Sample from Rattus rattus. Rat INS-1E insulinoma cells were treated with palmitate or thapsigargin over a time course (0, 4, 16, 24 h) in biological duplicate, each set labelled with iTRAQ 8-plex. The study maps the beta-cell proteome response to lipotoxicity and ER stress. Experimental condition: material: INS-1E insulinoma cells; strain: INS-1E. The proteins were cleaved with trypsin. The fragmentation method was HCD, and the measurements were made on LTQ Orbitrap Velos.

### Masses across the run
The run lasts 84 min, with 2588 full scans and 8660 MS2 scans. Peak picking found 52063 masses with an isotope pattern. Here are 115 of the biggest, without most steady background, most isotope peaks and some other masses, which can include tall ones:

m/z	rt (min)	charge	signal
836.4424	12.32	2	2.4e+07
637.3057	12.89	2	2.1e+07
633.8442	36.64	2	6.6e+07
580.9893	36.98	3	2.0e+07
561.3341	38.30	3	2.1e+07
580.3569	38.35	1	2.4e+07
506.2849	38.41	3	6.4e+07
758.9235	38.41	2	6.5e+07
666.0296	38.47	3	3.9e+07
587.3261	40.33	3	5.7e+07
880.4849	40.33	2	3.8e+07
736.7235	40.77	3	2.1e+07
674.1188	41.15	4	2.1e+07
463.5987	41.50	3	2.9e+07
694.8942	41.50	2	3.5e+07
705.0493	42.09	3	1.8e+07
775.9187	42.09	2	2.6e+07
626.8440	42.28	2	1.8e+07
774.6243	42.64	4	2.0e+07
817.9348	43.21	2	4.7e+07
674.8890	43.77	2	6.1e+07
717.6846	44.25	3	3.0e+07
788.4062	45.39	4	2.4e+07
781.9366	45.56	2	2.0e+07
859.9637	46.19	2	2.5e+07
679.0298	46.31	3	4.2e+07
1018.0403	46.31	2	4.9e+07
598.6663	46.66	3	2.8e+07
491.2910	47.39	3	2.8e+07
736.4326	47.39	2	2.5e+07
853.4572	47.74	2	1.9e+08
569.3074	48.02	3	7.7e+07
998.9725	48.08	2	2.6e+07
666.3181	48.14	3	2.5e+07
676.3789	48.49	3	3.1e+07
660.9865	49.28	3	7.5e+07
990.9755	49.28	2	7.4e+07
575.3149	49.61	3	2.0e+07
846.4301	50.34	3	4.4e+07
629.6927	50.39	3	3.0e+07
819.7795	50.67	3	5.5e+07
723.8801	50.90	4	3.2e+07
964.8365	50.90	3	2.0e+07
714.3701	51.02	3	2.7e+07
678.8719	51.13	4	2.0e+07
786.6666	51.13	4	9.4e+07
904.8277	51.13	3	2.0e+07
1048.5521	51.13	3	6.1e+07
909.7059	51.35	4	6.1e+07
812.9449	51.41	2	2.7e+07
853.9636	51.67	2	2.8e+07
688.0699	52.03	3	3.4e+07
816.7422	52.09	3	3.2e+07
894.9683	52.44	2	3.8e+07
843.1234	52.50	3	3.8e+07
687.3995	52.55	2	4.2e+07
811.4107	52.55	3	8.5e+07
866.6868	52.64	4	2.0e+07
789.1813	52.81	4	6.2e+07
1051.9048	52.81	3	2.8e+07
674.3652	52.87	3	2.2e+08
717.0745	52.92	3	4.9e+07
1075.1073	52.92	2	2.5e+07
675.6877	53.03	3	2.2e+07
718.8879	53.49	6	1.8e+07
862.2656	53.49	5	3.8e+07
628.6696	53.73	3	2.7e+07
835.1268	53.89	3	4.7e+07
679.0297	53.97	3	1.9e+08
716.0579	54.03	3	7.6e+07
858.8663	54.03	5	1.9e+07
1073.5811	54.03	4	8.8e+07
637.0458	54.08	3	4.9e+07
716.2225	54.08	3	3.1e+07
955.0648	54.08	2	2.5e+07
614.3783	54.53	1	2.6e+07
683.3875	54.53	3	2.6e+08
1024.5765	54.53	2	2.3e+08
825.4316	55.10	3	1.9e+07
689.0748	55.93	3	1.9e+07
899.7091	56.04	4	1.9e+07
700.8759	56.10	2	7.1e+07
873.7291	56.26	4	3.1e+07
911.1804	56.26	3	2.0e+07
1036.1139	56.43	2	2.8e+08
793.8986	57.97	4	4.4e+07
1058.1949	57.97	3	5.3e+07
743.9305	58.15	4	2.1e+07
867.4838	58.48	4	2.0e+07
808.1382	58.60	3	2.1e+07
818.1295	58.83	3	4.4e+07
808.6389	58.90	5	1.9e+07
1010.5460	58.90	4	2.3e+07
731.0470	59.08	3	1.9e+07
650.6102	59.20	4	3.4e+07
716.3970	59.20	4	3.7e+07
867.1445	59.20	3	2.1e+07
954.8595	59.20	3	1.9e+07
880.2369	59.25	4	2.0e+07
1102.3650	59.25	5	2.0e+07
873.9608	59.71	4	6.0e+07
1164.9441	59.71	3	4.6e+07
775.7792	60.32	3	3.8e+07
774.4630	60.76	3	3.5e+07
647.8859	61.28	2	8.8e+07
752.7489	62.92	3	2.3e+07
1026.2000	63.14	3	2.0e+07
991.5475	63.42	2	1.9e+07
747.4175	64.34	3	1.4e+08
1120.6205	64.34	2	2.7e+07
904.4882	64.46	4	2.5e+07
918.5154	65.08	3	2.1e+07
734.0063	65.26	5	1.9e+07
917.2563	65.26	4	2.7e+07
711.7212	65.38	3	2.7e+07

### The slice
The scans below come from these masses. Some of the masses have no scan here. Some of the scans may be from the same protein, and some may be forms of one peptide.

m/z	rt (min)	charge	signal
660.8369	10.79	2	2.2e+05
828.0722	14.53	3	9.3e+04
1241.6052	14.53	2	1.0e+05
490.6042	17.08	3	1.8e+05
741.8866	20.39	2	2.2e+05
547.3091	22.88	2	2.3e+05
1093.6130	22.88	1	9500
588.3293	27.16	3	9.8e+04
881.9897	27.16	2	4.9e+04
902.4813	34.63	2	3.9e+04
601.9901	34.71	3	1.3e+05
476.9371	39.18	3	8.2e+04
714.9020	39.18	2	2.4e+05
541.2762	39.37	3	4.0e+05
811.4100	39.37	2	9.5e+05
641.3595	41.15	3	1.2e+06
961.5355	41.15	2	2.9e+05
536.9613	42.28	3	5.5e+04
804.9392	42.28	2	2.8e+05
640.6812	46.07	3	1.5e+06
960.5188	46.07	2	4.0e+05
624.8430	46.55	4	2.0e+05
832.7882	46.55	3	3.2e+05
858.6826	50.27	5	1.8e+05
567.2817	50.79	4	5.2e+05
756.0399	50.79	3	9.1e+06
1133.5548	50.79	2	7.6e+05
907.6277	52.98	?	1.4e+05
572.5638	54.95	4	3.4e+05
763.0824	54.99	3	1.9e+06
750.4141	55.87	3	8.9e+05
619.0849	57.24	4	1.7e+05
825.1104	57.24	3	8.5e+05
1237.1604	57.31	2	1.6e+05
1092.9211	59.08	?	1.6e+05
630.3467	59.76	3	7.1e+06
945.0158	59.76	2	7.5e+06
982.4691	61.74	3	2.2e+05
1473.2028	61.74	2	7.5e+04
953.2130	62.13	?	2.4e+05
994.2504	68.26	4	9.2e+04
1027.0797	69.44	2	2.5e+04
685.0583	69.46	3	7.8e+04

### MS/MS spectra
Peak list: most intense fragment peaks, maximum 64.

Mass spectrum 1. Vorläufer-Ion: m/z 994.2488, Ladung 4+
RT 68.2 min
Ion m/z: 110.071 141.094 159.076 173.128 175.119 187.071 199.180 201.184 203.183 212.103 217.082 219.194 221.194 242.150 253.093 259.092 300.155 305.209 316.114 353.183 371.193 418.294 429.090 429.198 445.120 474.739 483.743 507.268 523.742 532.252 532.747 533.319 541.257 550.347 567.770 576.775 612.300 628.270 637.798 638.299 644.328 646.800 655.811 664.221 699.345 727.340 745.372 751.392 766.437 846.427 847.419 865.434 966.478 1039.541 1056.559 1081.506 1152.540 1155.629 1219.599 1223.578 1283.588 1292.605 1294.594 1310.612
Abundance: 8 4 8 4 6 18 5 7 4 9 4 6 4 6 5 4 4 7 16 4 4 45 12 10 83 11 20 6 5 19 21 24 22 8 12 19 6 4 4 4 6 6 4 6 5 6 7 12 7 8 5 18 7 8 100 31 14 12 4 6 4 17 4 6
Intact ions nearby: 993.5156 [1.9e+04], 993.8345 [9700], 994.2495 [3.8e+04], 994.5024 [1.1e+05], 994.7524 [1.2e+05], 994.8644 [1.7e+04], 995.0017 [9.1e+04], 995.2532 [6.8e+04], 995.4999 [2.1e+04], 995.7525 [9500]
Potential peptides:
* (itraq8)-LDW(diox)NTDAASLIGEELQVDFLDHVPLTTHNFAR (0.90)
Peaks accounted for:
y(9): 1056.559
b(1): 418.294
b(6): 1081.506
b(2): 533.319
b(4): 865.434
internal-DA: 187.071
b(9)-H2O: 1292.605
internal-GEE: 316.114
b(7): 1152.540
y(10): 1155.629
b(3): 751.392
internal-IGEE: 429.198
internal-AS: 159.076
H immonium: 110.071
y(9)-NH3: 1039.541
y(7): 846.427
b(5): 966.478
intact tag: 305.209
y(6): 745.372
internal-LQ: 242.150
y(1): 175.119
y(5): 644.328
b(9): 1310.612
y(4): 507.268
b(8): 1223.578
internal-DH: 253.093
b(4)-H2O: 847.419
internal-ELQ-H2O: 353.183
internal-TD: 217.082
y(21) 2+: 1219.599
internal-IGE: 300.155
internal-ELQ: 371.193
internal-EE: 259.092

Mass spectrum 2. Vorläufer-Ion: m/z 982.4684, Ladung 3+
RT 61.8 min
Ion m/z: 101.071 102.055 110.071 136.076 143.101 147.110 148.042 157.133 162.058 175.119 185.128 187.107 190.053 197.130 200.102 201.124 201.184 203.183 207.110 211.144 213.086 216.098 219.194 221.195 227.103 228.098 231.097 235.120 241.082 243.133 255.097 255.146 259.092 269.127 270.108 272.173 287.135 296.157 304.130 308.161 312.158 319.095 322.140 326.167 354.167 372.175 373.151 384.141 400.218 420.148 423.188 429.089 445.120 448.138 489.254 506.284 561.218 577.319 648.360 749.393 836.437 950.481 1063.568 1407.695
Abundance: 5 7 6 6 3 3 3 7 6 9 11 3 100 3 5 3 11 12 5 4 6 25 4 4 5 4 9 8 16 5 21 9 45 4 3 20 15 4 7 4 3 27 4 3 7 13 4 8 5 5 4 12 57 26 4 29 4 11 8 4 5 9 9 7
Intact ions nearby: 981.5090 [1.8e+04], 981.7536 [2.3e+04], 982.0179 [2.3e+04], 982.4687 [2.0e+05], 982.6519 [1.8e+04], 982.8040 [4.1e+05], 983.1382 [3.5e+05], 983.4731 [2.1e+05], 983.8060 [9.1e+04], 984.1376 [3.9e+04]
Potential peptides:
* (ac)-M(ox)EELSQALASSFSVSQELNSTAAPHPR (0.99)
Peaks accounted for:
b(1): 190.053
internal-EE: 259.092
y(4): 506.284
b(2): 319.095
b(3): 448.138
internal-SQ: 216.098
b(2)-CH4SO: 255.097
y(2): 272.173
internal-EE-H2O: 241.082
internal-SQA: 287.135
internal-EEL: 372.175
y(5): 577.319
internal-AL: 185.128
y(10): 1063.568
internal-EE-CO: 231.097
y(9): 950.481
y(1): 175.119
y(2)-NH3: 255.146
internal-PH: 235.120
b(3)-CH4SO: 384.141
y(6): 648.360
internal-SSF-H2O: 304.130
y(13): 1407.695
internal-AL-CO: 157.133
E immonium: 102.055
internal-EEL-H2O: 354.167
a(1): 162.058
H immonium: 110.071
a(3): 420.148
Q immonium: 101.071
internal-EL: 243.133
y(8): 836.437
internal-QA: 200.102
internal-LSQA: 400.218
internal-SSF: 322.140
b(4): 561.218
y(4)-NH3: 489.254
internal-SQA-H2O: 269.127
internal-LS: 201.124
internal-SV: 187.107

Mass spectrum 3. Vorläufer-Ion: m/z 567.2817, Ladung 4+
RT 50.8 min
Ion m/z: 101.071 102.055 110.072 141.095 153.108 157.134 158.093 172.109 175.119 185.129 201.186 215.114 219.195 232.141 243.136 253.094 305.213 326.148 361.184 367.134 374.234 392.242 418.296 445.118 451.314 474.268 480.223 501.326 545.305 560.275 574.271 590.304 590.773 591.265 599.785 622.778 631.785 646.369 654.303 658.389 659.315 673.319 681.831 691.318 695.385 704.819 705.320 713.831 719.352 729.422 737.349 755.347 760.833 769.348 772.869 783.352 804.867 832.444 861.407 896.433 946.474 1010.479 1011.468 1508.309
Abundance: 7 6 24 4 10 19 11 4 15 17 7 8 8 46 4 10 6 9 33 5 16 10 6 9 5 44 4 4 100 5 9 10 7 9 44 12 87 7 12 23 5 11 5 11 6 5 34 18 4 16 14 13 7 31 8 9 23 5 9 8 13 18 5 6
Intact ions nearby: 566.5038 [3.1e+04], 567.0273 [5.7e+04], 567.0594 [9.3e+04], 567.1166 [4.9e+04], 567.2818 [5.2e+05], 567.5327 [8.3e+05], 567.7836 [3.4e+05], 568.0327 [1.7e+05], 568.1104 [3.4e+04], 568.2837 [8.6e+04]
Potential peptides:
* (itraq8)-SM(ox)DELNHDFQALALEGR (0.99)
Peaks accounted for:
y(5): 545.305
b(8) 2+: 631.785
y(2): 232.141
y(4): 474.268
b(9) 2+: 705.320
y(3): 361.184
b(10) 2+: 769.348
H immonium: 110.072
y(6): 658.389
b(11) 2+: 804.867
internal-AL-CO: 157.134
b(6): 1010.479
internal-AL: 185.129
y(7): 729.422
y(1): 175.119
a(4): 755.347
b(6)-CH4SO: 946.474
b(3): 654.303
b(8)-H2O 2+: 622.778
y(1)-NH3: 158.093
b(3)-CH4SO: 590.304
b(1): 392.242
internal-HD: 253.094
b(7) 2+: 574.271
b(12) 2+: 861.407
b(4): 783.352
b(5): 896.433
y(2)-NH3: 215.114
Q immonium: 101.071
b(10)-NH3 2+: 760.833
E immonium: 102.055
intact tag: 305.213
b(6) M+1: 1011.468
internal-NHD: 367.134
b(5)-CH4SO: 832.444
internal-LNHD: 480.223
internal-EL: 243.136
b(4)-CH4SO: 719.352

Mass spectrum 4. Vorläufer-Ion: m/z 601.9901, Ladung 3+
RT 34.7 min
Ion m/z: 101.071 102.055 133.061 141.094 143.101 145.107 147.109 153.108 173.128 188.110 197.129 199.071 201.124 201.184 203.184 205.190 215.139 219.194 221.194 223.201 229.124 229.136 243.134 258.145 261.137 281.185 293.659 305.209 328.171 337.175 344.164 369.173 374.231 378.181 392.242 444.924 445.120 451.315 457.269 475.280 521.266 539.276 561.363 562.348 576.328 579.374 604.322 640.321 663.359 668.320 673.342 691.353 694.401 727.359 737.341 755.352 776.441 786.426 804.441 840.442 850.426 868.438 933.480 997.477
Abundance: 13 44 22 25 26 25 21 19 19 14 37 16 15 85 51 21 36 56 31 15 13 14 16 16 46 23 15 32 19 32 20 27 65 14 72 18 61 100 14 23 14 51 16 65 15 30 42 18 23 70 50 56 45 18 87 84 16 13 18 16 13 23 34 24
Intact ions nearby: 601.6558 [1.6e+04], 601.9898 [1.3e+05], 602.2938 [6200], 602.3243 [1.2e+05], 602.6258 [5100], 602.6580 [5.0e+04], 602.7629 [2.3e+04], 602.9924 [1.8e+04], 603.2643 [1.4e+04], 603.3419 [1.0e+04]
Potential peptides:
* (itraq8)-SM(ox)ESIEIDQK(itraq8) (0.99)
Peaks accounted for:
y(1): 451.315
b(4)-H2O: 737.341
b(4): 755.352
b(1): 392.242
b(3): 668.320
y(2)-NH3: 562.348
b(4)-CH4SO: 691.353
b(2): 539.276
y(3): 694.401
E immonium: 102.055
b(3)-CH4SO: 604.322
b(6)-CH4SO: 933.480
intact tag: 305.209
y(2): 579.374
b(6): 997.477
b(2)-CH4SO: 475.280
b(5): 868.438
b(5)-CH4SO: 804.441
a(3): 640.321
a(4): 727.359
a(5): 840.442
y(2)-H2O: 561.363
b(2)-H2O: 521.266
Q immonium: 101.071
b(5)-H2O: 850.426

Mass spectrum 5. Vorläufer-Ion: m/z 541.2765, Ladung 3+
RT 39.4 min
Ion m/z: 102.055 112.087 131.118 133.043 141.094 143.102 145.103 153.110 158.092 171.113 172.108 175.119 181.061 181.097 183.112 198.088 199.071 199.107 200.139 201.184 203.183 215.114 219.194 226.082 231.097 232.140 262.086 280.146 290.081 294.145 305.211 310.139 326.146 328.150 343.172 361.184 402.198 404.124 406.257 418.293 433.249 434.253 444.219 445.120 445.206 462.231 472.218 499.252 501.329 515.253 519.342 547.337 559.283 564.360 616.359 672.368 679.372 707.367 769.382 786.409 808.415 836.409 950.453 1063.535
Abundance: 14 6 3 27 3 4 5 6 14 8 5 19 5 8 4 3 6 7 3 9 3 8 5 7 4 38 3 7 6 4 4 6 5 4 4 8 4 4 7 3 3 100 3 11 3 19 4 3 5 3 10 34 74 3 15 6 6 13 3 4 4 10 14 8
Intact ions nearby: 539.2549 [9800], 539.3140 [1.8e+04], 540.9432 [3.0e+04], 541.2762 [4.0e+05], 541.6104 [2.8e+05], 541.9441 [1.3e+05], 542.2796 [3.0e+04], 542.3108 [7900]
Potential peptides:
* (itraq8)-ELC(cam)ENLPTEGR (0.99)
Peaks accounted for:
b(1): 434.253
y(5): 559.283
y(2): 232.140
b(2): 547.337
C(cam) immonium: 133.043
y(1): 175.119
y(4): 462.231
b(5): 950.453
E immonium: 102.055
y(1)-NH3: 158.092
b(3): 707.367
b(4): 836.409
a(2): 519.342
internal-PT-CO: 171.113
y(3) 2+: 181.097
y(2)-NH3: 215.114
y(3): 361.184
b(6): 1063.535
a(1): 406.257
internal-PT: 199.107
y(5) 2+: 280.146
a(3): 679.372
y(6): 672.368
R-NH3 immonium: 112.087
internal-PTE-H2O: 310.139
internal-C(cam)E: 290.081
y(7): 786.409
a(4): 808.415
intact tag: 305.211
internal-C(cam)EN: 404.124
internal-PTE: 328.150
internal-TE: 231.097
y(3)-H2O: 343.172
y(4)-NH3: 445.206
y(7)-NH3: 769.382
y(4)-H2O: 444.219
internal-C(cam)E-CO: 262.086

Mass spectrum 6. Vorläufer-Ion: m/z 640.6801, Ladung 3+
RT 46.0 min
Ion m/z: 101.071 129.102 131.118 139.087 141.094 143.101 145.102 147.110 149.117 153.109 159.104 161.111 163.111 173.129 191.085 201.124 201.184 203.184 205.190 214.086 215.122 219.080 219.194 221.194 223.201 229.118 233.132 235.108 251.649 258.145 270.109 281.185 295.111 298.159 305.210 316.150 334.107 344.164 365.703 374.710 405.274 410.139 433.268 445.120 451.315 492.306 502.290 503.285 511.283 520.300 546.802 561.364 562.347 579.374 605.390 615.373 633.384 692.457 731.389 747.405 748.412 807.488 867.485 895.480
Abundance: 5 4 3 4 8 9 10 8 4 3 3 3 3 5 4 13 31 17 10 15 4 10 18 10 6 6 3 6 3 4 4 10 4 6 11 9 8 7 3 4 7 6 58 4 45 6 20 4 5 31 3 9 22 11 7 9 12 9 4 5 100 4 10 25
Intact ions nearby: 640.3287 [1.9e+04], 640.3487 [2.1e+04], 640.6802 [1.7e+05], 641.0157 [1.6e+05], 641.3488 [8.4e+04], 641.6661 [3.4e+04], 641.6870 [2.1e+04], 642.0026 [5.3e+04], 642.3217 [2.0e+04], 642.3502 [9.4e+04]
Potential peptides:
* (itraq8)-QSIDFM(ox)ADLQK(itraq8) (0.99)
Peaks accounted for:
b(4): 748.412
b(1): 433.268
y(1): 451.315
b(2): 520.300
b(5): 895.480
y(2)-NH3: 562.347
b(2)-H2O: 502.290
internal-SI: 201.124
b(3): 633.384
intact tag: 305.210
y(2): 579.374
internal-M(ox)A: 219.080
a(5): 867.485
b(3)-H2O: 615.373
y(3): 692.457
y(2)-H2O: 561.364
internal-SID: 316.150
internal-M(ox)AD: 334.107
a(3): 605.390
a(1): 405.274
a(2): 492.306
internal-DFM(ox): 410.139
internal-ID: 229.118
internal-SI-CO: 173.129
Q immonium: 101.071
internal-M(ox)A-CO: 191.085
internal-FM(ox): 295.111
b(4)-NH3: 731.389
b(2)-H2O M+1: 503.285
y(4): 807.488

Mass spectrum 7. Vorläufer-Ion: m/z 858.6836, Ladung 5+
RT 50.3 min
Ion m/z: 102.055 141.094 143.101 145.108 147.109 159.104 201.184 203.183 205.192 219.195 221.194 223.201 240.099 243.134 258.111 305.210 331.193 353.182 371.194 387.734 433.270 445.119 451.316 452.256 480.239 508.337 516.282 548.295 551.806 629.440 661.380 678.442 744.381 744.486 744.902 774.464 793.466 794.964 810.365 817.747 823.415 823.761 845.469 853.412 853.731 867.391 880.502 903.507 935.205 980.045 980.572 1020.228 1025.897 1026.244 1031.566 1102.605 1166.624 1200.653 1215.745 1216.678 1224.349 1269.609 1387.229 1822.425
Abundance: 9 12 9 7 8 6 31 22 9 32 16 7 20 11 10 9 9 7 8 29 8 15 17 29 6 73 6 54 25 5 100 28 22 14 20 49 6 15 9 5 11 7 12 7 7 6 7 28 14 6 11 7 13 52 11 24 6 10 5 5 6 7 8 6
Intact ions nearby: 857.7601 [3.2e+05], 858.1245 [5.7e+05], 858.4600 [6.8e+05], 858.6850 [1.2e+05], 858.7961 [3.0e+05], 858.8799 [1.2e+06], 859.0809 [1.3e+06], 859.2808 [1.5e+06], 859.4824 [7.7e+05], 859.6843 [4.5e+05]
Potential peptides:
* (itraq8)-GADILEQALPVK(itraq8)DPEEGK(itraq8)PPGVEQSNGLGK(itraq8) (0.90)
Peaks accounted for:
b(4): 661.380
y(2): 508.337
b(3): 548.295
b(5): 774.464
y(4): 678.442
b(6): 903.507
b(8): 1102.605
y(1): 451.316
b(18) 3+: 935.205
internal-PEEGK(itraq8): 845.469
b(7): 1031.566
intact tag: 305.210
E immonium: 102.055
b(2): 433.270
internal-LEQ: 371.194
internal-LEQ-H2O: 353.182
internal-PPGVE: 480.239

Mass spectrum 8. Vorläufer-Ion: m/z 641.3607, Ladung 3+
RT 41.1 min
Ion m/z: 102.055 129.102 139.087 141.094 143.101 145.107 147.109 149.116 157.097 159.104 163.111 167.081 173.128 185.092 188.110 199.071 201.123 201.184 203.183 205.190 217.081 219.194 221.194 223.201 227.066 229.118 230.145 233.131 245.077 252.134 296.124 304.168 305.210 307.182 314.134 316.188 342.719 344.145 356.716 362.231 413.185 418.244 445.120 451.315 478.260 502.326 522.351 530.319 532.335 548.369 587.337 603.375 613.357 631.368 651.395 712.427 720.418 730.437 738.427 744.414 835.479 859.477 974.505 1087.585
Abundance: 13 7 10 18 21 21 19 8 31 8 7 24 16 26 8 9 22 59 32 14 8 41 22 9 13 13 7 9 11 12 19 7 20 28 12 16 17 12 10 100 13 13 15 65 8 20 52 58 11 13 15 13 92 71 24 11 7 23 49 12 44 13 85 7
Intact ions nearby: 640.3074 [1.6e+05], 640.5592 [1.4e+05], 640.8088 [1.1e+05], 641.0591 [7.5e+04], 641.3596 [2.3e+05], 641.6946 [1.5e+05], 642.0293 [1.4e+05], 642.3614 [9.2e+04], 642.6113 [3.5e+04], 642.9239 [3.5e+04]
Potential peptides:
* (itraq8)-GPATVEDLPSEAK(itraq8) (0.99)
Peaks accounted for:
b(1): 362.231
b(4)-H2O: 613.357
b(7): 974.505
b(4): 631.368
y(1): 451.315
b(3): 530.319
y(2): 522.351
y(4): 738.427
y(5): 835.479
internal-PS-CO: 157.097
internal-PS: 185.092
y(3): 651.395
internal-PS-H2O: 167.081
b(5): 730.437
internal-TV: 201.123
intact tag: 305.210
a(3): 502.326
internal-PSE-H2O: 296.124
internal-TV-CO: 173.128
E immonium: 102.055
b(6): 859.477
internal-VE: 229.118
internal-ED-H2O: 227.066
y(5) 2+: 418.244
a(4): 603.375
internal-VED: 344.145
internal-PSE: 314.134
b(5)-H2O: 712.427
internal-ED: 245.077
internal-SE-H2O: 199.071
internal-SE: 217.081
y(4)-H2O: 720.418
b(8): 1087.585

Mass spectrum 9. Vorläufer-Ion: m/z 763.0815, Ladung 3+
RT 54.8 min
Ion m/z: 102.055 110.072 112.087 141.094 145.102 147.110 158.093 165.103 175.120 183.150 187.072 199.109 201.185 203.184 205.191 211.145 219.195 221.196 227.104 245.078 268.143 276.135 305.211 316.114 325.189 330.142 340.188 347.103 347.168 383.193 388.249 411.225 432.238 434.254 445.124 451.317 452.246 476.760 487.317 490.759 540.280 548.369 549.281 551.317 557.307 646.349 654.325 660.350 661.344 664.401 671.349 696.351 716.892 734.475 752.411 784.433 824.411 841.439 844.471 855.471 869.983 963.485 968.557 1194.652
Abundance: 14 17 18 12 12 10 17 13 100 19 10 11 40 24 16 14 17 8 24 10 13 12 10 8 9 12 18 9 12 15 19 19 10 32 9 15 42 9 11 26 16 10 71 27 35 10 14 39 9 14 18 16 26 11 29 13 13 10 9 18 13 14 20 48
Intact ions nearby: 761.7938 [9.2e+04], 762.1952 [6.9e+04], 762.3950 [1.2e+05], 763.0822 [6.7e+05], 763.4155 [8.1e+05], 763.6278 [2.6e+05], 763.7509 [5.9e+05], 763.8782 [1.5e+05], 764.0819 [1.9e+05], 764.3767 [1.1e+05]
Potential peptides:
* (itraq8)-EDFQRIPELAINPLGDR (0.99)
Peaks accounted for:
y(1): 175.120
b(2): 549.281
y(11): 1194.652
b(8) 2+: 660.350
y(5): 557.307
b(1): 434.254
b(10) 2+: 752.411
b(9) 2+: 716.892
b(5) 2+: 490.759
internal-PE: 227.104
y(9): 968.557
internal-IP-CO: 183.150
internal-PELA: 411.225
R-NH3 immonium: 112.087
y(6): 671.349
internal-IPE: 340.188
y(8): 855.471
y(1)-NH3: 158.093
y(5)-NH3: 540.280
b(3): 696.351
internal-PLGD: 383.193
b(5)-NH3: 963.485
E immonium: 102.055
y(6)-NH3: 654.325
internal-IP: 211.145
y(15) 2+: 869.983
y(7): 784.433
b(4): 824.411
y(3): 347.168
internal-FQ: 276.135
y(3)-NH3: 330.142
internal-PE-CO: 199.109
internal-FQR: 432.238
intact tag: 305.211
internal-INP: 325.189

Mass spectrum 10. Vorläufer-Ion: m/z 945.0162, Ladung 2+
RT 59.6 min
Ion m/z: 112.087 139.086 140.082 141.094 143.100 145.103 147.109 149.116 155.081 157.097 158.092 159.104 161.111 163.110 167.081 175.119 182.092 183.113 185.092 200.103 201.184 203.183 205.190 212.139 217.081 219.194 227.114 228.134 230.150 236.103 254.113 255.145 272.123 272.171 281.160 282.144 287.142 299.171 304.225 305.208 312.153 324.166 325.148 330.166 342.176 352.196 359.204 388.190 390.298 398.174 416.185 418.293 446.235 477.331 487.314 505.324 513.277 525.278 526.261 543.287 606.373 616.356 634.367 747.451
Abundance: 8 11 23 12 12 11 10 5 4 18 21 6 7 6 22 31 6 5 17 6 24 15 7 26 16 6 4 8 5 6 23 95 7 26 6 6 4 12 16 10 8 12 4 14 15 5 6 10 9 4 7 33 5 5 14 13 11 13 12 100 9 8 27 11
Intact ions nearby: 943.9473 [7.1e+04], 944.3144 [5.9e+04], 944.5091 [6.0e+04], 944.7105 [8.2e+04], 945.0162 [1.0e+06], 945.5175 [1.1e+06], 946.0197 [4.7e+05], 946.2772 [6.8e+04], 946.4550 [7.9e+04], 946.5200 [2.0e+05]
Potential peptides:
* (itraq8)-LSELVQAVSDPSSPR (0.99)
Peaks accounted for:
y(5): 543.287
y(2)-NH3: 255.145
b(1): 418.293
y(1): 175.119
b(3): 634.367
y(2): 272.171
internal-PSS-H2O: 254.113
internal-PS-H2O: 167.081
y(1)-NH3: 158.092
internal-PS-CO: 157.097
internal-PS: 185.092
internal-SE: 217.081
y(3)-NH3: 342.176
internal-SEL: 330.166
b(2)-H2O: 487.314
y(5)-H2O: 525.278
b(2): 505.324
internal-VQA: 299.171
y(5)-NH3: 526.261
b(4): 747.451
intact tag: 305.208
a(1): 390.298
a(3): 606.373
R-NH3 immonium: 112.087
internal-SEL-H2O: 312.153
internal-VQ: 228.134
b(3)-H2O: 616.356
internal-PSS: 272.123
y(3): 359.204
internal-QA: 200.103
y(4): 446.235
a(2): 477.331

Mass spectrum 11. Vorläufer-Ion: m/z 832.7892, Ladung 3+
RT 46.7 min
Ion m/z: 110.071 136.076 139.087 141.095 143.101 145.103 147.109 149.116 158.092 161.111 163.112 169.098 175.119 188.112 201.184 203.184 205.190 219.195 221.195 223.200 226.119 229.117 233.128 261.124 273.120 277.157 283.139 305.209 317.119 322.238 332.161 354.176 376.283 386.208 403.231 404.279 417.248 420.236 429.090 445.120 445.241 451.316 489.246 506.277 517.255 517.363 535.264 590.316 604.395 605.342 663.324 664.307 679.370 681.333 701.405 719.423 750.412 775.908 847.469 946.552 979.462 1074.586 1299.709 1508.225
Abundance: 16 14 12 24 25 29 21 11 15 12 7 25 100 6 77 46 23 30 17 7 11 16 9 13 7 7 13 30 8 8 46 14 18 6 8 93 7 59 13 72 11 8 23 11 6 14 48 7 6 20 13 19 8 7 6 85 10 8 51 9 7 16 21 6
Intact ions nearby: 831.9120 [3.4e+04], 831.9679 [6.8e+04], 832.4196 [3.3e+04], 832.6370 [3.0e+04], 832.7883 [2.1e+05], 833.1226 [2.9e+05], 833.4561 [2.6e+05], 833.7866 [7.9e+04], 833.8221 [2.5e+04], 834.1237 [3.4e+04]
Potential peptides:
* (itraq8)-DDEK(itraq8)TPQGAVPAYLLDR (0.99)
Peaks accounted for:
y(1): 175.119
b(1): 420.236
y(7): 847.469
b(2): 535.264
internal-PAY: 332.161
intact tag: 305.209
y(12): 1299.709
b(3): 664.307
y(10): 1074.586
y(1)-NH3: 158.092
Y immonium: 136.076
internal-PQGA: 354.176
internal-PQG: 283.139
internal-PAYL: 445.241
y(6): 750.412
y(8): 946.552
y(5): 679.370
y(3): 403.231
b(9) 2+: 775.908
b(5)-H2O 2+: 590.316
y(2)-NH3: 273.120
b(2)-H2O: 517.255
y(3)-NH3: 386.208

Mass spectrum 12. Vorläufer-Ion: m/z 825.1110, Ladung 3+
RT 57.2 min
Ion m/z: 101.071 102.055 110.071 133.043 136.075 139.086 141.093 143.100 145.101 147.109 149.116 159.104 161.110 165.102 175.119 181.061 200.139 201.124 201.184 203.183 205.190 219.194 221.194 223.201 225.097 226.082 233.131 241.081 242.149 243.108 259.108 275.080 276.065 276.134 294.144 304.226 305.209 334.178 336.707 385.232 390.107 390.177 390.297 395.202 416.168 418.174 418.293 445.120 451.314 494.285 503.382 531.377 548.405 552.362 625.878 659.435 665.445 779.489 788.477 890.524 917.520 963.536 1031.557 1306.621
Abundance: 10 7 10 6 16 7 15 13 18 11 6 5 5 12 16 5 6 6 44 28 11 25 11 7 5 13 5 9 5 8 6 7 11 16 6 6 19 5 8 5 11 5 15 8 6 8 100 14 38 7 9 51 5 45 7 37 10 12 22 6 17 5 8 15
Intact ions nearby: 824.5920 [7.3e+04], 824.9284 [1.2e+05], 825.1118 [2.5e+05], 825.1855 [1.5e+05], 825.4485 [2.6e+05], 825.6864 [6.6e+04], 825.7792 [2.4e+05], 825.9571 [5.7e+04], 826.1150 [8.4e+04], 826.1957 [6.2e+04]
Potential peptides:
* (itraq8)-LLQEENC(cam)DIFQNLTK(itraq8) (0.99)
Peaks accounted for:
b(1): 418.293
b(2): 531.377
y(2): 552.362
y(1): 451.314
b(3): 659.435
b(4): 788.477
intact tag: 305.209
b(5): 917.520
internal-FQ: 276.134
b(8): 1306.621
a(1): 390.297
y(4): 779.489
internal-C(cam)D: 276.065
internal-NC(cam)D: 390.107
y(3): 665.445
Q immonium: 101.071
a(2): 503.382
b(6): 1031.557
internal-QN: 243.108
internal-NC(cam): 275.080
E immonium: 102.055
C(cam) immonium: 133.043
y(5)-NH3: 890.524
internal-FQN: 390.177
internal-LQ: 242.149

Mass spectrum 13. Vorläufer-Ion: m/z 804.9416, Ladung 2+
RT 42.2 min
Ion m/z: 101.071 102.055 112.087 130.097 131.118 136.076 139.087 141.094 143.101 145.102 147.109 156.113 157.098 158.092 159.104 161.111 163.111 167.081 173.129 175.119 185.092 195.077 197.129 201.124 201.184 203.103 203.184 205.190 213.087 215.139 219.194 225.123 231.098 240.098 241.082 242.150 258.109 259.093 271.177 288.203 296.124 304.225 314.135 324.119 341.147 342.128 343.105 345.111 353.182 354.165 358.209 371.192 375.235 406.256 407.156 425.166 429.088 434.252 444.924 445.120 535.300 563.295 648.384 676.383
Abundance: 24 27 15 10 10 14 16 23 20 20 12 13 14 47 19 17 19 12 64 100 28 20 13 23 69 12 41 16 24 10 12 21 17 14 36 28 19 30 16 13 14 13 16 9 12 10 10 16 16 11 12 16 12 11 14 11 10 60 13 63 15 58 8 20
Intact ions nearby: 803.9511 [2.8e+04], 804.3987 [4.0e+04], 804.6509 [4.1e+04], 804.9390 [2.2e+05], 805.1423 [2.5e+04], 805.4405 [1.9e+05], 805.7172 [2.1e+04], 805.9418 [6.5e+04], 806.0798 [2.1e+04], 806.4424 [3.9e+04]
Potential peptides:
* (itraq8)-EELQETTVSLR (0.99)
Peaks accounted for:
y(1): 175.119
b(1): 434.252
b(2): 563.295
y(1)-NH3: 158.092
E immonium: 102.055
Q immonium: 101.071
b(3): 676.383
internal-ELQ-H2O: 353.182
y(2)-NH3: 271.177
internal-ELQ: 371.192
a(2): 535.300
R-NH3 immonium: 112.087
y(2): 288.203
y(3): 375.235
y(3)-NH3: 358.209
a(3): 648.384

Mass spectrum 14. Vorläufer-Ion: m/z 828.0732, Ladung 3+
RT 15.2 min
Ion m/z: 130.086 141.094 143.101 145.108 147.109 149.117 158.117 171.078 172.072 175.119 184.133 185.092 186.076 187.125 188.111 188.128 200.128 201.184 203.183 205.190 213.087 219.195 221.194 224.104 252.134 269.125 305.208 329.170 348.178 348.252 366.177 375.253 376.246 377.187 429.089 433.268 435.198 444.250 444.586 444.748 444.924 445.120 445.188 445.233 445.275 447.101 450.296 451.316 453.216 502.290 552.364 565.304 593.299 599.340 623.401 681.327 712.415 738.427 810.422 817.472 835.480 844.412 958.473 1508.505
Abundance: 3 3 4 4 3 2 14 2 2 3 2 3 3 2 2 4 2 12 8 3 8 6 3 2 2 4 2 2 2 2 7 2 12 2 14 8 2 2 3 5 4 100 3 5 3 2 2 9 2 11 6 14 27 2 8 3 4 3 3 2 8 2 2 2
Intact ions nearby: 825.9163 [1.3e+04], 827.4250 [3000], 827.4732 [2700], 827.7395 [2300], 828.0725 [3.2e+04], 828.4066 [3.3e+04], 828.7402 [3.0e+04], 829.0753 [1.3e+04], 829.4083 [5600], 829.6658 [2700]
Potential peptides:
* (itraq8)-AGC(cam)PPGNSTAGSNGDPDATK(itraq8) (0.99)
Peaks accounted for:
b(3): 593.299
a(3): 565.304
b(1): 376.246
y(1): 451.316
y(5): 835.480
b(2): 433.268
y(3): 623.401
internal-PPGN: 366.177
y(2): 552.364
internal-PGN: 269.125
y(4): 738.427
b(7): 958.473
intact tag: 305.208
internal-PPG: 252.134
y(5)-H2O: 817.472
a(1): 348.252

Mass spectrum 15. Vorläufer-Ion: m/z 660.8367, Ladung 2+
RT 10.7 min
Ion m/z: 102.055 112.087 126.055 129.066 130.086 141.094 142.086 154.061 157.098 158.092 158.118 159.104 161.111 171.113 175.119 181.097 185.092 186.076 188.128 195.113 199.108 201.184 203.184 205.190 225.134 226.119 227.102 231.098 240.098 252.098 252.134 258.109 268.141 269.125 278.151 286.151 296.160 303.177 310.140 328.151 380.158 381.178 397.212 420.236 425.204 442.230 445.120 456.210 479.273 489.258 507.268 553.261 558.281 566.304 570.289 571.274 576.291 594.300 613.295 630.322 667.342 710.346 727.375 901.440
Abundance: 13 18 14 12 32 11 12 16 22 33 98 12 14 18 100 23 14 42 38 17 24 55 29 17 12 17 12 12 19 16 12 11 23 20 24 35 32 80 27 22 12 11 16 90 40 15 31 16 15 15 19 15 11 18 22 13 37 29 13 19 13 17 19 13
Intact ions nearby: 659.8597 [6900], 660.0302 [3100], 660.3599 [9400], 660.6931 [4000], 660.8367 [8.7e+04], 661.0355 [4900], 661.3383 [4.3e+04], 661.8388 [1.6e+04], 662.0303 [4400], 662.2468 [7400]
Potential peptides:
* (itraq8)-DSSPPTEQR (0.99)
Peaks accounted for:
y(1): 175.119
b(1): 420.236
y(2): 303.177
internal-PPTE: 425.204
b(3)-H2O: 576.291
y(2)-NH3: 286.151
y(1)-NH3: 158.092
internal-PPT: 296.160
b(3): 594.300
internal-PTE-H2O: 310.140
internal-PPT-H2O: 278.151
internal-PTE: 328.151
y(6): 727.375
b(2): 507.268
y(5): 630.322
R-NH3 immonium: 112.087
a(3): 566.304
y(6)-NH3: 710.346
internal-PTEQ: 456.210
internal-PPTEQ: 553.261
a(2): 479.273
b(2)-H2O: 489.258
y(8): 901.440
y(5)-NH3: 613.295
E immonium: 102.055

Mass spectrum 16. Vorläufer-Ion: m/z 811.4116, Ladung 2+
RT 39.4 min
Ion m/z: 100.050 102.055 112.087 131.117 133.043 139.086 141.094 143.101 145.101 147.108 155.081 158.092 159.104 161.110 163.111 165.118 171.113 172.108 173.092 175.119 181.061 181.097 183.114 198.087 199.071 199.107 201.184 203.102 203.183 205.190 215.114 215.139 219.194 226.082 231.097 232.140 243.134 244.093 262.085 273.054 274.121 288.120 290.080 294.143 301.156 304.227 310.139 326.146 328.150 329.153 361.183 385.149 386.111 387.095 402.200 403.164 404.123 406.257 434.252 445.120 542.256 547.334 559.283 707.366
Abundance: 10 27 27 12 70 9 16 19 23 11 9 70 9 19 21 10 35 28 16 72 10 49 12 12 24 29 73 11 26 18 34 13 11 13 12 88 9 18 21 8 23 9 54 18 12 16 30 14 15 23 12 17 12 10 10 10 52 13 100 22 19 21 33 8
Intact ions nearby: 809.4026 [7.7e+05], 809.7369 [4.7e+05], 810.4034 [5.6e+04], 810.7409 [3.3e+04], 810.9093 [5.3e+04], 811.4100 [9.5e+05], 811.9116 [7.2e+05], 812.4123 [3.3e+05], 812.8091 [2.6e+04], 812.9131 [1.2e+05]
Same neutral mass as scan 5, in a different charge state and at about the same time. The peaks in common include scan 5's b(1), b(2), b(3), y(1), y(2), y(3) and y(5).
Potential peptides:
* (itraq8)-ELC(cam)ENLPTEGR (0.99)
Peaks accounted for:
b(1): 434.252
y(2): 232.140
y(1): 175.119
y(1)-NH3: 158.092
C(cam) immonium: 133.043
internal-C(cam)EN: 404.123
y(2)-NH3: 215.114
y(5): 559.283
internal-PTE-H2O: 310.139
E immonium: 102.055
R-NH3 immonium: 112.087
b(2): 547.334
y(5)-NH3: 542.256
internal-LC(cam)E-H2O: 385.149
internal-PTE: 328.150
a(1): 406.257
y(3): 361.183
internal-C(cam)EN-H2O: 386.111
internal-LC(cam)E: 403.164
internal-TEG: 288.120
b(3): 707.366

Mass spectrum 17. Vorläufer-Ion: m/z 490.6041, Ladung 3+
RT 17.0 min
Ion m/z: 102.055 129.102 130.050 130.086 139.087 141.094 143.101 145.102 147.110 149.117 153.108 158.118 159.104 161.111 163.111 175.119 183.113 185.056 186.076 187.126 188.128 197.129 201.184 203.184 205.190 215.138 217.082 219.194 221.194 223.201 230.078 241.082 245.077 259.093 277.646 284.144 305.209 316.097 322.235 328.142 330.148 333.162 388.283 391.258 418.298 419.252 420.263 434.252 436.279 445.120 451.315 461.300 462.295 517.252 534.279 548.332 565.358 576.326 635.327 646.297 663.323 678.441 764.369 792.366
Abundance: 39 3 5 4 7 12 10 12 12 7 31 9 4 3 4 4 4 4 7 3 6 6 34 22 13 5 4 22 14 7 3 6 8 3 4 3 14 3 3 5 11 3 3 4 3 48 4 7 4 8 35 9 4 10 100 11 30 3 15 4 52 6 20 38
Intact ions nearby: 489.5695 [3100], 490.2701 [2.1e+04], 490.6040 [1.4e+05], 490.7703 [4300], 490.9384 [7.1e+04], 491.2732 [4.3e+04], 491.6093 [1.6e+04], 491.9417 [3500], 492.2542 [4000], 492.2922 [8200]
Potential peptides: unknown

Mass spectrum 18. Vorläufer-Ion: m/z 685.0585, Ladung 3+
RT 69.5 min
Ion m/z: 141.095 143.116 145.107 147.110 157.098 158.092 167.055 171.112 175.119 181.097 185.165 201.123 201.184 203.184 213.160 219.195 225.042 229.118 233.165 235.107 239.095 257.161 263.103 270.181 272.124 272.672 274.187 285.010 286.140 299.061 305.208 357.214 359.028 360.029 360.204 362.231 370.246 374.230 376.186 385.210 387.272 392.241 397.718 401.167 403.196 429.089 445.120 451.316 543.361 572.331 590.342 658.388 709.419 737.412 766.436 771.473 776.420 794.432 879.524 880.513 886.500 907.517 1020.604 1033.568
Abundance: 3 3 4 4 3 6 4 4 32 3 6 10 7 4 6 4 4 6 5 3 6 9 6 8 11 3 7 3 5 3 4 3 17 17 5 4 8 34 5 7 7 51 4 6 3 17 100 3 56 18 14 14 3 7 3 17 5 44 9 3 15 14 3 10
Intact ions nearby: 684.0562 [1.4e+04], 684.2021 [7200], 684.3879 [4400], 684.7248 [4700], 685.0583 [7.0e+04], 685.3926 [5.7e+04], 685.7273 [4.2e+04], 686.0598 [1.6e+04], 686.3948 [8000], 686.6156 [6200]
Potential peptides:
* (itraq8)-SPTFGLLFDIDGVLVR (0.99)
Peaks accounted for:
y(5): 543.361
b(1): 392.241
b(5): 794.432
y(1): 175.119
b(3)-H2O: 572.331
y(7): 771.473
y(8): 886.500
b(3): 590.342
b(6): 907.517
y(6): 658.388
internal-DGV: 272.124
internal-DI-CO: 201.123
y(9): 1033.568
a(6): 879.524
y(2)-NH3: 257.161
internal-GVL: 270.181
y(3)-NH3: 370.246
y(2): 274.187
b(4): 737.412
internal-IDGV: 385.210
y(3): 387.272
internal-VL: 213.160
internal-VL-CO: 185.165
internal-DI: 229.118
y(1)-NH3: 158.092
internal-FD: 263.103
internal-DIDG: 401.167
b(5)-H2O: 776.420
internal-LFD: 376.186
internal-IDG: 286.140
internal-GL: 171.112
intact tag: 305.208
internal-GL-CO: 143.116
a(4): 709.419
a(6) M+1: 880.513
internal-PTFG: 403.196
internal-GV: 157.098
internal-FD-CO: 235.107
b(7): 1020.604
a(5): 766.436

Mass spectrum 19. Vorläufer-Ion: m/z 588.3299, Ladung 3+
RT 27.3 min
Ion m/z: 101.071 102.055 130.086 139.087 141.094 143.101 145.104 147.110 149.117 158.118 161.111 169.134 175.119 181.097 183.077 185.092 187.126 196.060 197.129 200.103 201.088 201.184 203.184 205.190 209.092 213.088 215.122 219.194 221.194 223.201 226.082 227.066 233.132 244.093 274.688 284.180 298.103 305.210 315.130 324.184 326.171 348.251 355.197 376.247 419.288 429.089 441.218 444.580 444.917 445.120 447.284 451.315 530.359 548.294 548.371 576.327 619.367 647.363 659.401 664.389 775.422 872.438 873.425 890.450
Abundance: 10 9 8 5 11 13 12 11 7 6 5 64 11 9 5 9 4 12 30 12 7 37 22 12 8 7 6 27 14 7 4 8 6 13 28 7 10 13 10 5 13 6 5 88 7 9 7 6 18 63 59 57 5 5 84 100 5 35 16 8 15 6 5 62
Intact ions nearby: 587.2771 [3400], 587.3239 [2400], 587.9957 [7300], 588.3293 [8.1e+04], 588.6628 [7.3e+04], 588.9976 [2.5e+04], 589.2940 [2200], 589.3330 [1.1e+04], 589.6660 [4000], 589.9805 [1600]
Potential peptides:
* (itraq8)-AAEAQDPVEPK(itraq8) (0.99)
Peaks accounted for:
b(3): 576.327
b(1): 376.247
y(2): 548.371
internal-PV-CO: 169.134
b(6): 890.450
b(2): 447.284
y(1): 451.315
b(4): 647.363
internal-PV: 197.129
y(2) 2+: 274.688
y(3)-H2O: 659.401
b(5): 775.422
intact tag: 305.210
internal-PVE: 326.171
internal-QD: 244.093
internal-AQ: 200.103
internal-AQD: 315.130
Q immonium: 101.071
E immonium: 102.055
internal-DP-CO: 185.092
internal-DP: 213.088
a(2): 419.288
internal-AE: 201.088
a(1): 348.251
b(6)-H2O: 872.438
internal-AE-H2O: 183.077
a(4): 619.367
y(2)-H2O: 530.359
b(6)-NH3: 873.425

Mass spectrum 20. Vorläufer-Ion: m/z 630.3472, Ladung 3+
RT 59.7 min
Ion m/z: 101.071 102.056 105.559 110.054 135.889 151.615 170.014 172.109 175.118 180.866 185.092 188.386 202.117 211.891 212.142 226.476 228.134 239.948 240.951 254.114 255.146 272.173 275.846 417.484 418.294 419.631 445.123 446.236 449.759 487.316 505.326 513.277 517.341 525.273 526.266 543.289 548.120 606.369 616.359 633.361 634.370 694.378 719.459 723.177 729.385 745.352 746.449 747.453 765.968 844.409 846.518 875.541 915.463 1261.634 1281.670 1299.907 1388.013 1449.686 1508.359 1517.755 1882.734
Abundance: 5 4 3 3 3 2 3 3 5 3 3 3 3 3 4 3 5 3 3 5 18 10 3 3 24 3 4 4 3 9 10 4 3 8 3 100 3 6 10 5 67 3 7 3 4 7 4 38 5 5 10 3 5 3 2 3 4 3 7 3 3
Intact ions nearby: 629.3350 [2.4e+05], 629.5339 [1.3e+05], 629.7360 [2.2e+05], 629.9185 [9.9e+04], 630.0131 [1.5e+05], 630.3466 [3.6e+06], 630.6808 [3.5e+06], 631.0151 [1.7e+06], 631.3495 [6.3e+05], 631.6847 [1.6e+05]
Same neutral mass as scan 10, at another charge and at about the same time. Shared peaks include that scan's b(1), b(2), b(3), b(4), y(1), y(2), y(4) and y(5).
Potential peptides:
* (itraq8)-LSELVQAVSDPSSPR (0.99)
Peaks accounted for:
y(5): 543.289
b(3): 634.370
b(4): 747.453
b(1): 418.294
y(2)-NH3: 255.146
b(5): 846.518
b(2): 505.326
b(3)-H2O: 616.359
y(2): 272.173
b(2)-H2O: 487.316
y(5)-H2O: 525.273
a(4): 719.459
y(7): 745.352
a(3): 606.369
y(9): 915.463
Q immonium: 101.071
y(1): 175.118
internal-VQ: 228.134
y(8): 844.409
y(4): 446.236
E immonium: 102.056
y(5)-NH3: 526.266
internal-PS: 185.092

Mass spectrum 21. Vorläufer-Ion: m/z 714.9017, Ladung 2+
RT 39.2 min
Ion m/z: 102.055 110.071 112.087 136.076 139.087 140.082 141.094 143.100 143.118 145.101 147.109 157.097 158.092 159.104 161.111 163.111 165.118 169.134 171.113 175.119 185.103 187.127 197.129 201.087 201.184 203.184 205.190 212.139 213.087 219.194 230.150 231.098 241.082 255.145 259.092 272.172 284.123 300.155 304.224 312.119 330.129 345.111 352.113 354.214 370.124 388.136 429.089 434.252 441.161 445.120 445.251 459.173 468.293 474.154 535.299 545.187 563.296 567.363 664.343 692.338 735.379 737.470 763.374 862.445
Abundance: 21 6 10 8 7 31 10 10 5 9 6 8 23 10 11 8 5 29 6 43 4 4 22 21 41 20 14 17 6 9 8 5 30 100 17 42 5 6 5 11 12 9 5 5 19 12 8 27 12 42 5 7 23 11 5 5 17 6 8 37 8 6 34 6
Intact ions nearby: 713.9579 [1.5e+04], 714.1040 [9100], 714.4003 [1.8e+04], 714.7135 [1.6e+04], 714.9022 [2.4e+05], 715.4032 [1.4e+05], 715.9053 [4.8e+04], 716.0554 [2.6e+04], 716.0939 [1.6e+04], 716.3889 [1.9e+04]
Potential peptides:
* (itraq8)-EEEAVVPVPR (0.99)
Peaks accounted for:
y(2)-NH3: 255.145
y(1): 175.119
y(2): 272.172
b(3): 692.338
b(4): 763.374
b(1): 434.252
y(4): 468.293
y(1)-NH3: 158.092
E immonium: 102.055
b(2): 563.296
internal-EEA: 330.129
internal-EEA-H2O: 312.119
R-NH3 immonium: 112.087
a(4): 735.379
a(3): 664.343
b(5): 862.445
y(7): 737.470
y(5): 567.363
internal-EAV: 300.155
y(3)-NH3: 354.214
a(2): 535.299

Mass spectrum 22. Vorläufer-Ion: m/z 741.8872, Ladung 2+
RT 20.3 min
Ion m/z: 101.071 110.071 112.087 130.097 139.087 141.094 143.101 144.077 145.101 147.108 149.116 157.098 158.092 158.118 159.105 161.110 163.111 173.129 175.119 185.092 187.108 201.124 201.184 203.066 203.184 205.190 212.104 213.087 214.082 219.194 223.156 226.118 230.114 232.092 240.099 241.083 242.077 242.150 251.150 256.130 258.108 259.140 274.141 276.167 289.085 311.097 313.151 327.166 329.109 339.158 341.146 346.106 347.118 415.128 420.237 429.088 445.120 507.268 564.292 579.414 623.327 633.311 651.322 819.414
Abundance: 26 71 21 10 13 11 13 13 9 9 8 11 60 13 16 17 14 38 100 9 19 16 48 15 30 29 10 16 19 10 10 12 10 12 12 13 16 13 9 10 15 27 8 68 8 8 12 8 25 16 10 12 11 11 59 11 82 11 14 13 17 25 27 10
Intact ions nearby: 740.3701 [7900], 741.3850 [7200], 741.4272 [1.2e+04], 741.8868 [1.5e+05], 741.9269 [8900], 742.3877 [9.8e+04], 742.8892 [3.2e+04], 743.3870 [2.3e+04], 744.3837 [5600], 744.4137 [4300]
Potential peptides:
* (itraq8)-DSGSVSLQETR (0.99)
Peaks accounted for:
y(1): 175.119
y(2): 276.167
y(1)-NH3: 158.092
b(1): 420.237
b(4): 651.322
y(2)-NH3: 259.140
Q immonium: 101.071
b(4)-H2O: 633.311
R-NH3 immonium: 112.087
internal-SGS-H2O: 214.082
a(4): 623.327
b(3): 564.292
internal-SGS: 232.092
b(2): 507.268
b(6)-H2O: 819.414
internal-SVS-H2O: 256.130
internal-SVS: 274.141

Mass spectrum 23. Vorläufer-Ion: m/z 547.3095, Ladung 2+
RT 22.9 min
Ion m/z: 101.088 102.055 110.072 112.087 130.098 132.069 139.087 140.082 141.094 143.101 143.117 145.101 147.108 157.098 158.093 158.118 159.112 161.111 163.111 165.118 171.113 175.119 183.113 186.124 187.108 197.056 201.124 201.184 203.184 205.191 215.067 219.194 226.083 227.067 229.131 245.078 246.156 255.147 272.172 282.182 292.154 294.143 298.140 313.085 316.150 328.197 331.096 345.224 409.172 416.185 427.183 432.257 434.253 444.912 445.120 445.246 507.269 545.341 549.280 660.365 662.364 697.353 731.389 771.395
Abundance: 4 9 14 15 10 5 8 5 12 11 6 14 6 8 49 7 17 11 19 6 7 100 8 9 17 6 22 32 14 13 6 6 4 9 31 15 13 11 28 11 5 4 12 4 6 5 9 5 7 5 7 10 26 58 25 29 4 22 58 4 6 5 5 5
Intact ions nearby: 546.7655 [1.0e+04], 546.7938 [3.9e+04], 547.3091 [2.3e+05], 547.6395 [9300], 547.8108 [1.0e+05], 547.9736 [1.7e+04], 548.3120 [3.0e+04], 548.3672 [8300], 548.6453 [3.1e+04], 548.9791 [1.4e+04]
Potential peptides:
* (itraq8)-EDLSVAR (0.95)
Peaks accounted for:
y(1): 175.119
b(2): 549.280
y(1)-NH3: 158.093
y(2)-NH3: 229.131
b(1): 434.253
y(5): 545.341
R-NH3 immonium: 112.087
y(2): 246.156
internal-DLS-H2O: 298.140
y(4): 432.257
E immonium: 102.055
b(3): 662.364
internal-DLS: 316.150
y(3)-NH3: 328.197
y(3): 345.224
b(4)-H2O: 731.389
y(6): 660.365

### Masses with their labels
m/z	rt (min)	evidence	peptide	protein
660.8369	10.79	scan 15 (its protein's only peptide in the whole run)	(itraq8)-DSSPPTEQR	Nudt5 (rests on one peptide)
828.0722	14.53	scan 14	(itraq8)-AGC(cam)PPGNSTAGSNGDPDATK(itraq8)	Wars1
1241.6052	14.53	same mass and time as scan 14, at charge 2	(itraq8)-AGC(cam)PPGNSTAGSNGDPDATK(itraq8)	Wars1
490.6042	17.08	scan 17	not assigned	-
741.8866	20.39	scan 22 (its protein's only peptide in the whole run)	(itraq8)-DSGSVSLQETR	Slk (rests on one peptide)
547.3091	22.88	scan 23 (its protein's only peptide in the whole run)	(itraq8)-EDLSVAR	Xpo6 (rests on one peptide)
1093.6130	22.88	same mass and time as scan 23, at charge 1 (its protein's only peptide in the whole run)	(itraq8)-EDLSVAR	Xpo6 (rests on one peptide)
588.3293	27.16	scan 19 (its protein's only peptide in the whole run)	(itraq8)-AAEAQDPVEPK(itraq8)	Tdg (rests on one peptide)
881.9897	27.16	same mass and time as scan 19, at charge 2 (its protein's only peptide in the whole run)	(itraq8)-AAEAQDPVEPK(itraq8)	Tdg (rests on one peptide)
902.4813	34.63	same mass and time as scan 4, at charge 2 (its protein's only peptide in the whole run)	(itraq8)-SM(ox)ESIEIDQK(itraq8)	Map2k7 (rests on one peptide)
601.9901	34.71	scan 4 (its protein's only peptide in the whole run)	(itraq8)-SM(ox)ESIEIDQK(itraq8)	Map2k7 (rests on one peptide)
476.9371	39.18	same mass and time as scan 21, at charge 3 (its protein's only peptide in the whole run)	(itraq8)-EEEAVVPVPR	Nup214 (rests on one peptide)
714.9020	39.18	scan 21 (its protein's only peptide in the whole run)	(itraq8)-EEEAVVPVPR	Nup214 (rests on one peptide)
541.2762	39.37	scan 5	(itraq8)-ELC(cam)ENLPTEGR	Ppp2r1b
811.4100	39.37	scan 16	(itraq8)-ELC(cam)ENLPTEGR	Ppp2r1b
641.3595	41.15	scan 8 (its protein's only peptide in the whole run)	(itraq8)-GPATVEDLPSEAK(itraq8)	Gipc2 (rests on one peptide)
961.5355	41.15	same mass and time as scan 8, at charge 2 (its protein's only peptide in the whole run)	(itraq8)-GPATVEDLPSEAK(itraq8)	Gipc2 (rests on one peptide)
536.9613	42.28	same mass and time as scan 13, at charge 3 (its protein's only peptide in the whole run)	(itraq8)-EELQETTVSLR	Kif20b (rests on one peptide)
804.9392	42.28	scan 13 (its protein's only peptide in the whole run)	(itraq8)-EELQETTVSLR	Kif20b (rests on one peptide)
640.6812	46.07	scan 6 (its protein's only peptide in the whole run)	(itraq8)-QSIDFM(ox)ADLQK(itraq8)	Brd7 (rests on one peptide)
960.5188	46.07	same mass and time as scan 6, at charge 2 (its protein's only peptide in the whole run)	(itraq8)-QSIDFM(ox)ADLQK(itraq8)	Brd7 (rests on one peptide)
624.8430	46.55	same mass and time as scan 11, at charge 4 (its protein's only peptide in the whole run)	(itraq8)-DDEK(itraq8)TPQGAVPAYLLDR	Nsa2 (rests on one peptide)
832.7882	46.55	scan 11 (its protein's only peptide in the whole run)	(itraq8)-DDEK(itraq8)TPQGAVPAYLLDR	Nsa2 (rests on one peptide)
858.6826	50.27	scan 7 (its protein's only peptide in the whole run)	(itraq8)-GADILEQALPVK(itraq8)DPEEGK(itraq8)PPGVEQSNGLGK(itraq8)	Ctdp1 (rests on one peptide)
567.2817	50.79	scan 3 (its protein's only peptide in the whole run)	(itraq8)-SM(ox)DELNHDFQALALEGR	Pum1 (rests on one peptide)
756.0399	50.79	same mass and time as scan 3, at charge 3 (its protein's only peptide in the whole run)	(itraq8)-SM(ox)DELNHDFQALALEGR	Pum1 (rests on one peptide)
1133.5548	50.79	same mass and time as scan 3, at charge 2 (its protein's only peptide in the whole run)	(itraq8)-SM(ox)DELNHDFQALALEGR	Pum1 (rests on one peptide)
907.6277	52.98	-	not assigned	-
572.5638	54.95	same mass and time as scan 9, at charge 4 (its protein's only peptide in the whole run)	(itraq8)-EDFQRIPELAINPLGDR	Chp1 (rests on one peptide)
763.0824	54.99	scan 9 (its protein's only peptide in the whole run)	(itraq8)-EDFQRIPELAINPLGDR	Chp1 (rests on one peptide)
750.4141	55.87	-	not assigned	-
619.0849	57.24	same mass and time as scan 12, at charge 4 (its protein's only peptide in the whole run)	(itraq8)-LLQEENC(cam)DIFQNLTK(itraq8)	Pde4d (rests on one peptide)
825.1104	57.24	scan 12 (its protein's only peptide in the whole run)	(itraq8)-LLQEENC(cam)DIFQNLTK(itraq8)	Pde4d (rests on one peptide)
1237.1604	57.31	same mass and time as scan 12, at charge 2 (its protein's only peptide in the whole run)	(itraq8)-LLQEENC(cam)DIFQNLTK(itraq8)	Pde4d (rests on one peptide)
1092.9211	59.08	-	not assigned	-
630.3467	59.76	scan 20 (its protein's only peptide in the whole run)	(itraq8)-LSELVQAVSDPSSPR	Tpp1 (rests on one peptide)
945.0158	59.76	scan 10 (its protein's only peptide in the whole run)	(itraq8)-LSELVQAVSDPSSPR	Tpp1 (rests on one peptide)
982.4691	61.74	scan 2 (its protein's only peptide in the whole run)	(ac)-M(ox)EELSQALASSFSVSQELNSTAAPHPR	Snupn (rests on one peptide)
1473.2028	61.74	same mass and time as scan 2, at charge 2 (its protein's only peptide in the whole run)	(ac)-M(ox)EELSQALASSFSVSQELNSTAAPHPR	Snupn (rests on one peptide)
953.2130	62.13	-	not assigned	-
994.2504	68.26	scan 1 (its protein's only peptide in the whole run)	(itraq8)-LDW(diox)NTDAASLIGEELQVDFLDHVPLTTHNFAR	Raf1 (rests on one peptide)
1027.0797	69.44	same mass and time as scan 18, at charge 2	(itraq8)-SPTFGLLFDIDGVLVR	Hdhd5
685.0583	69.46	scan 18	(itraq8)-SPTFGLLFDIDGVLVR	Hdhd5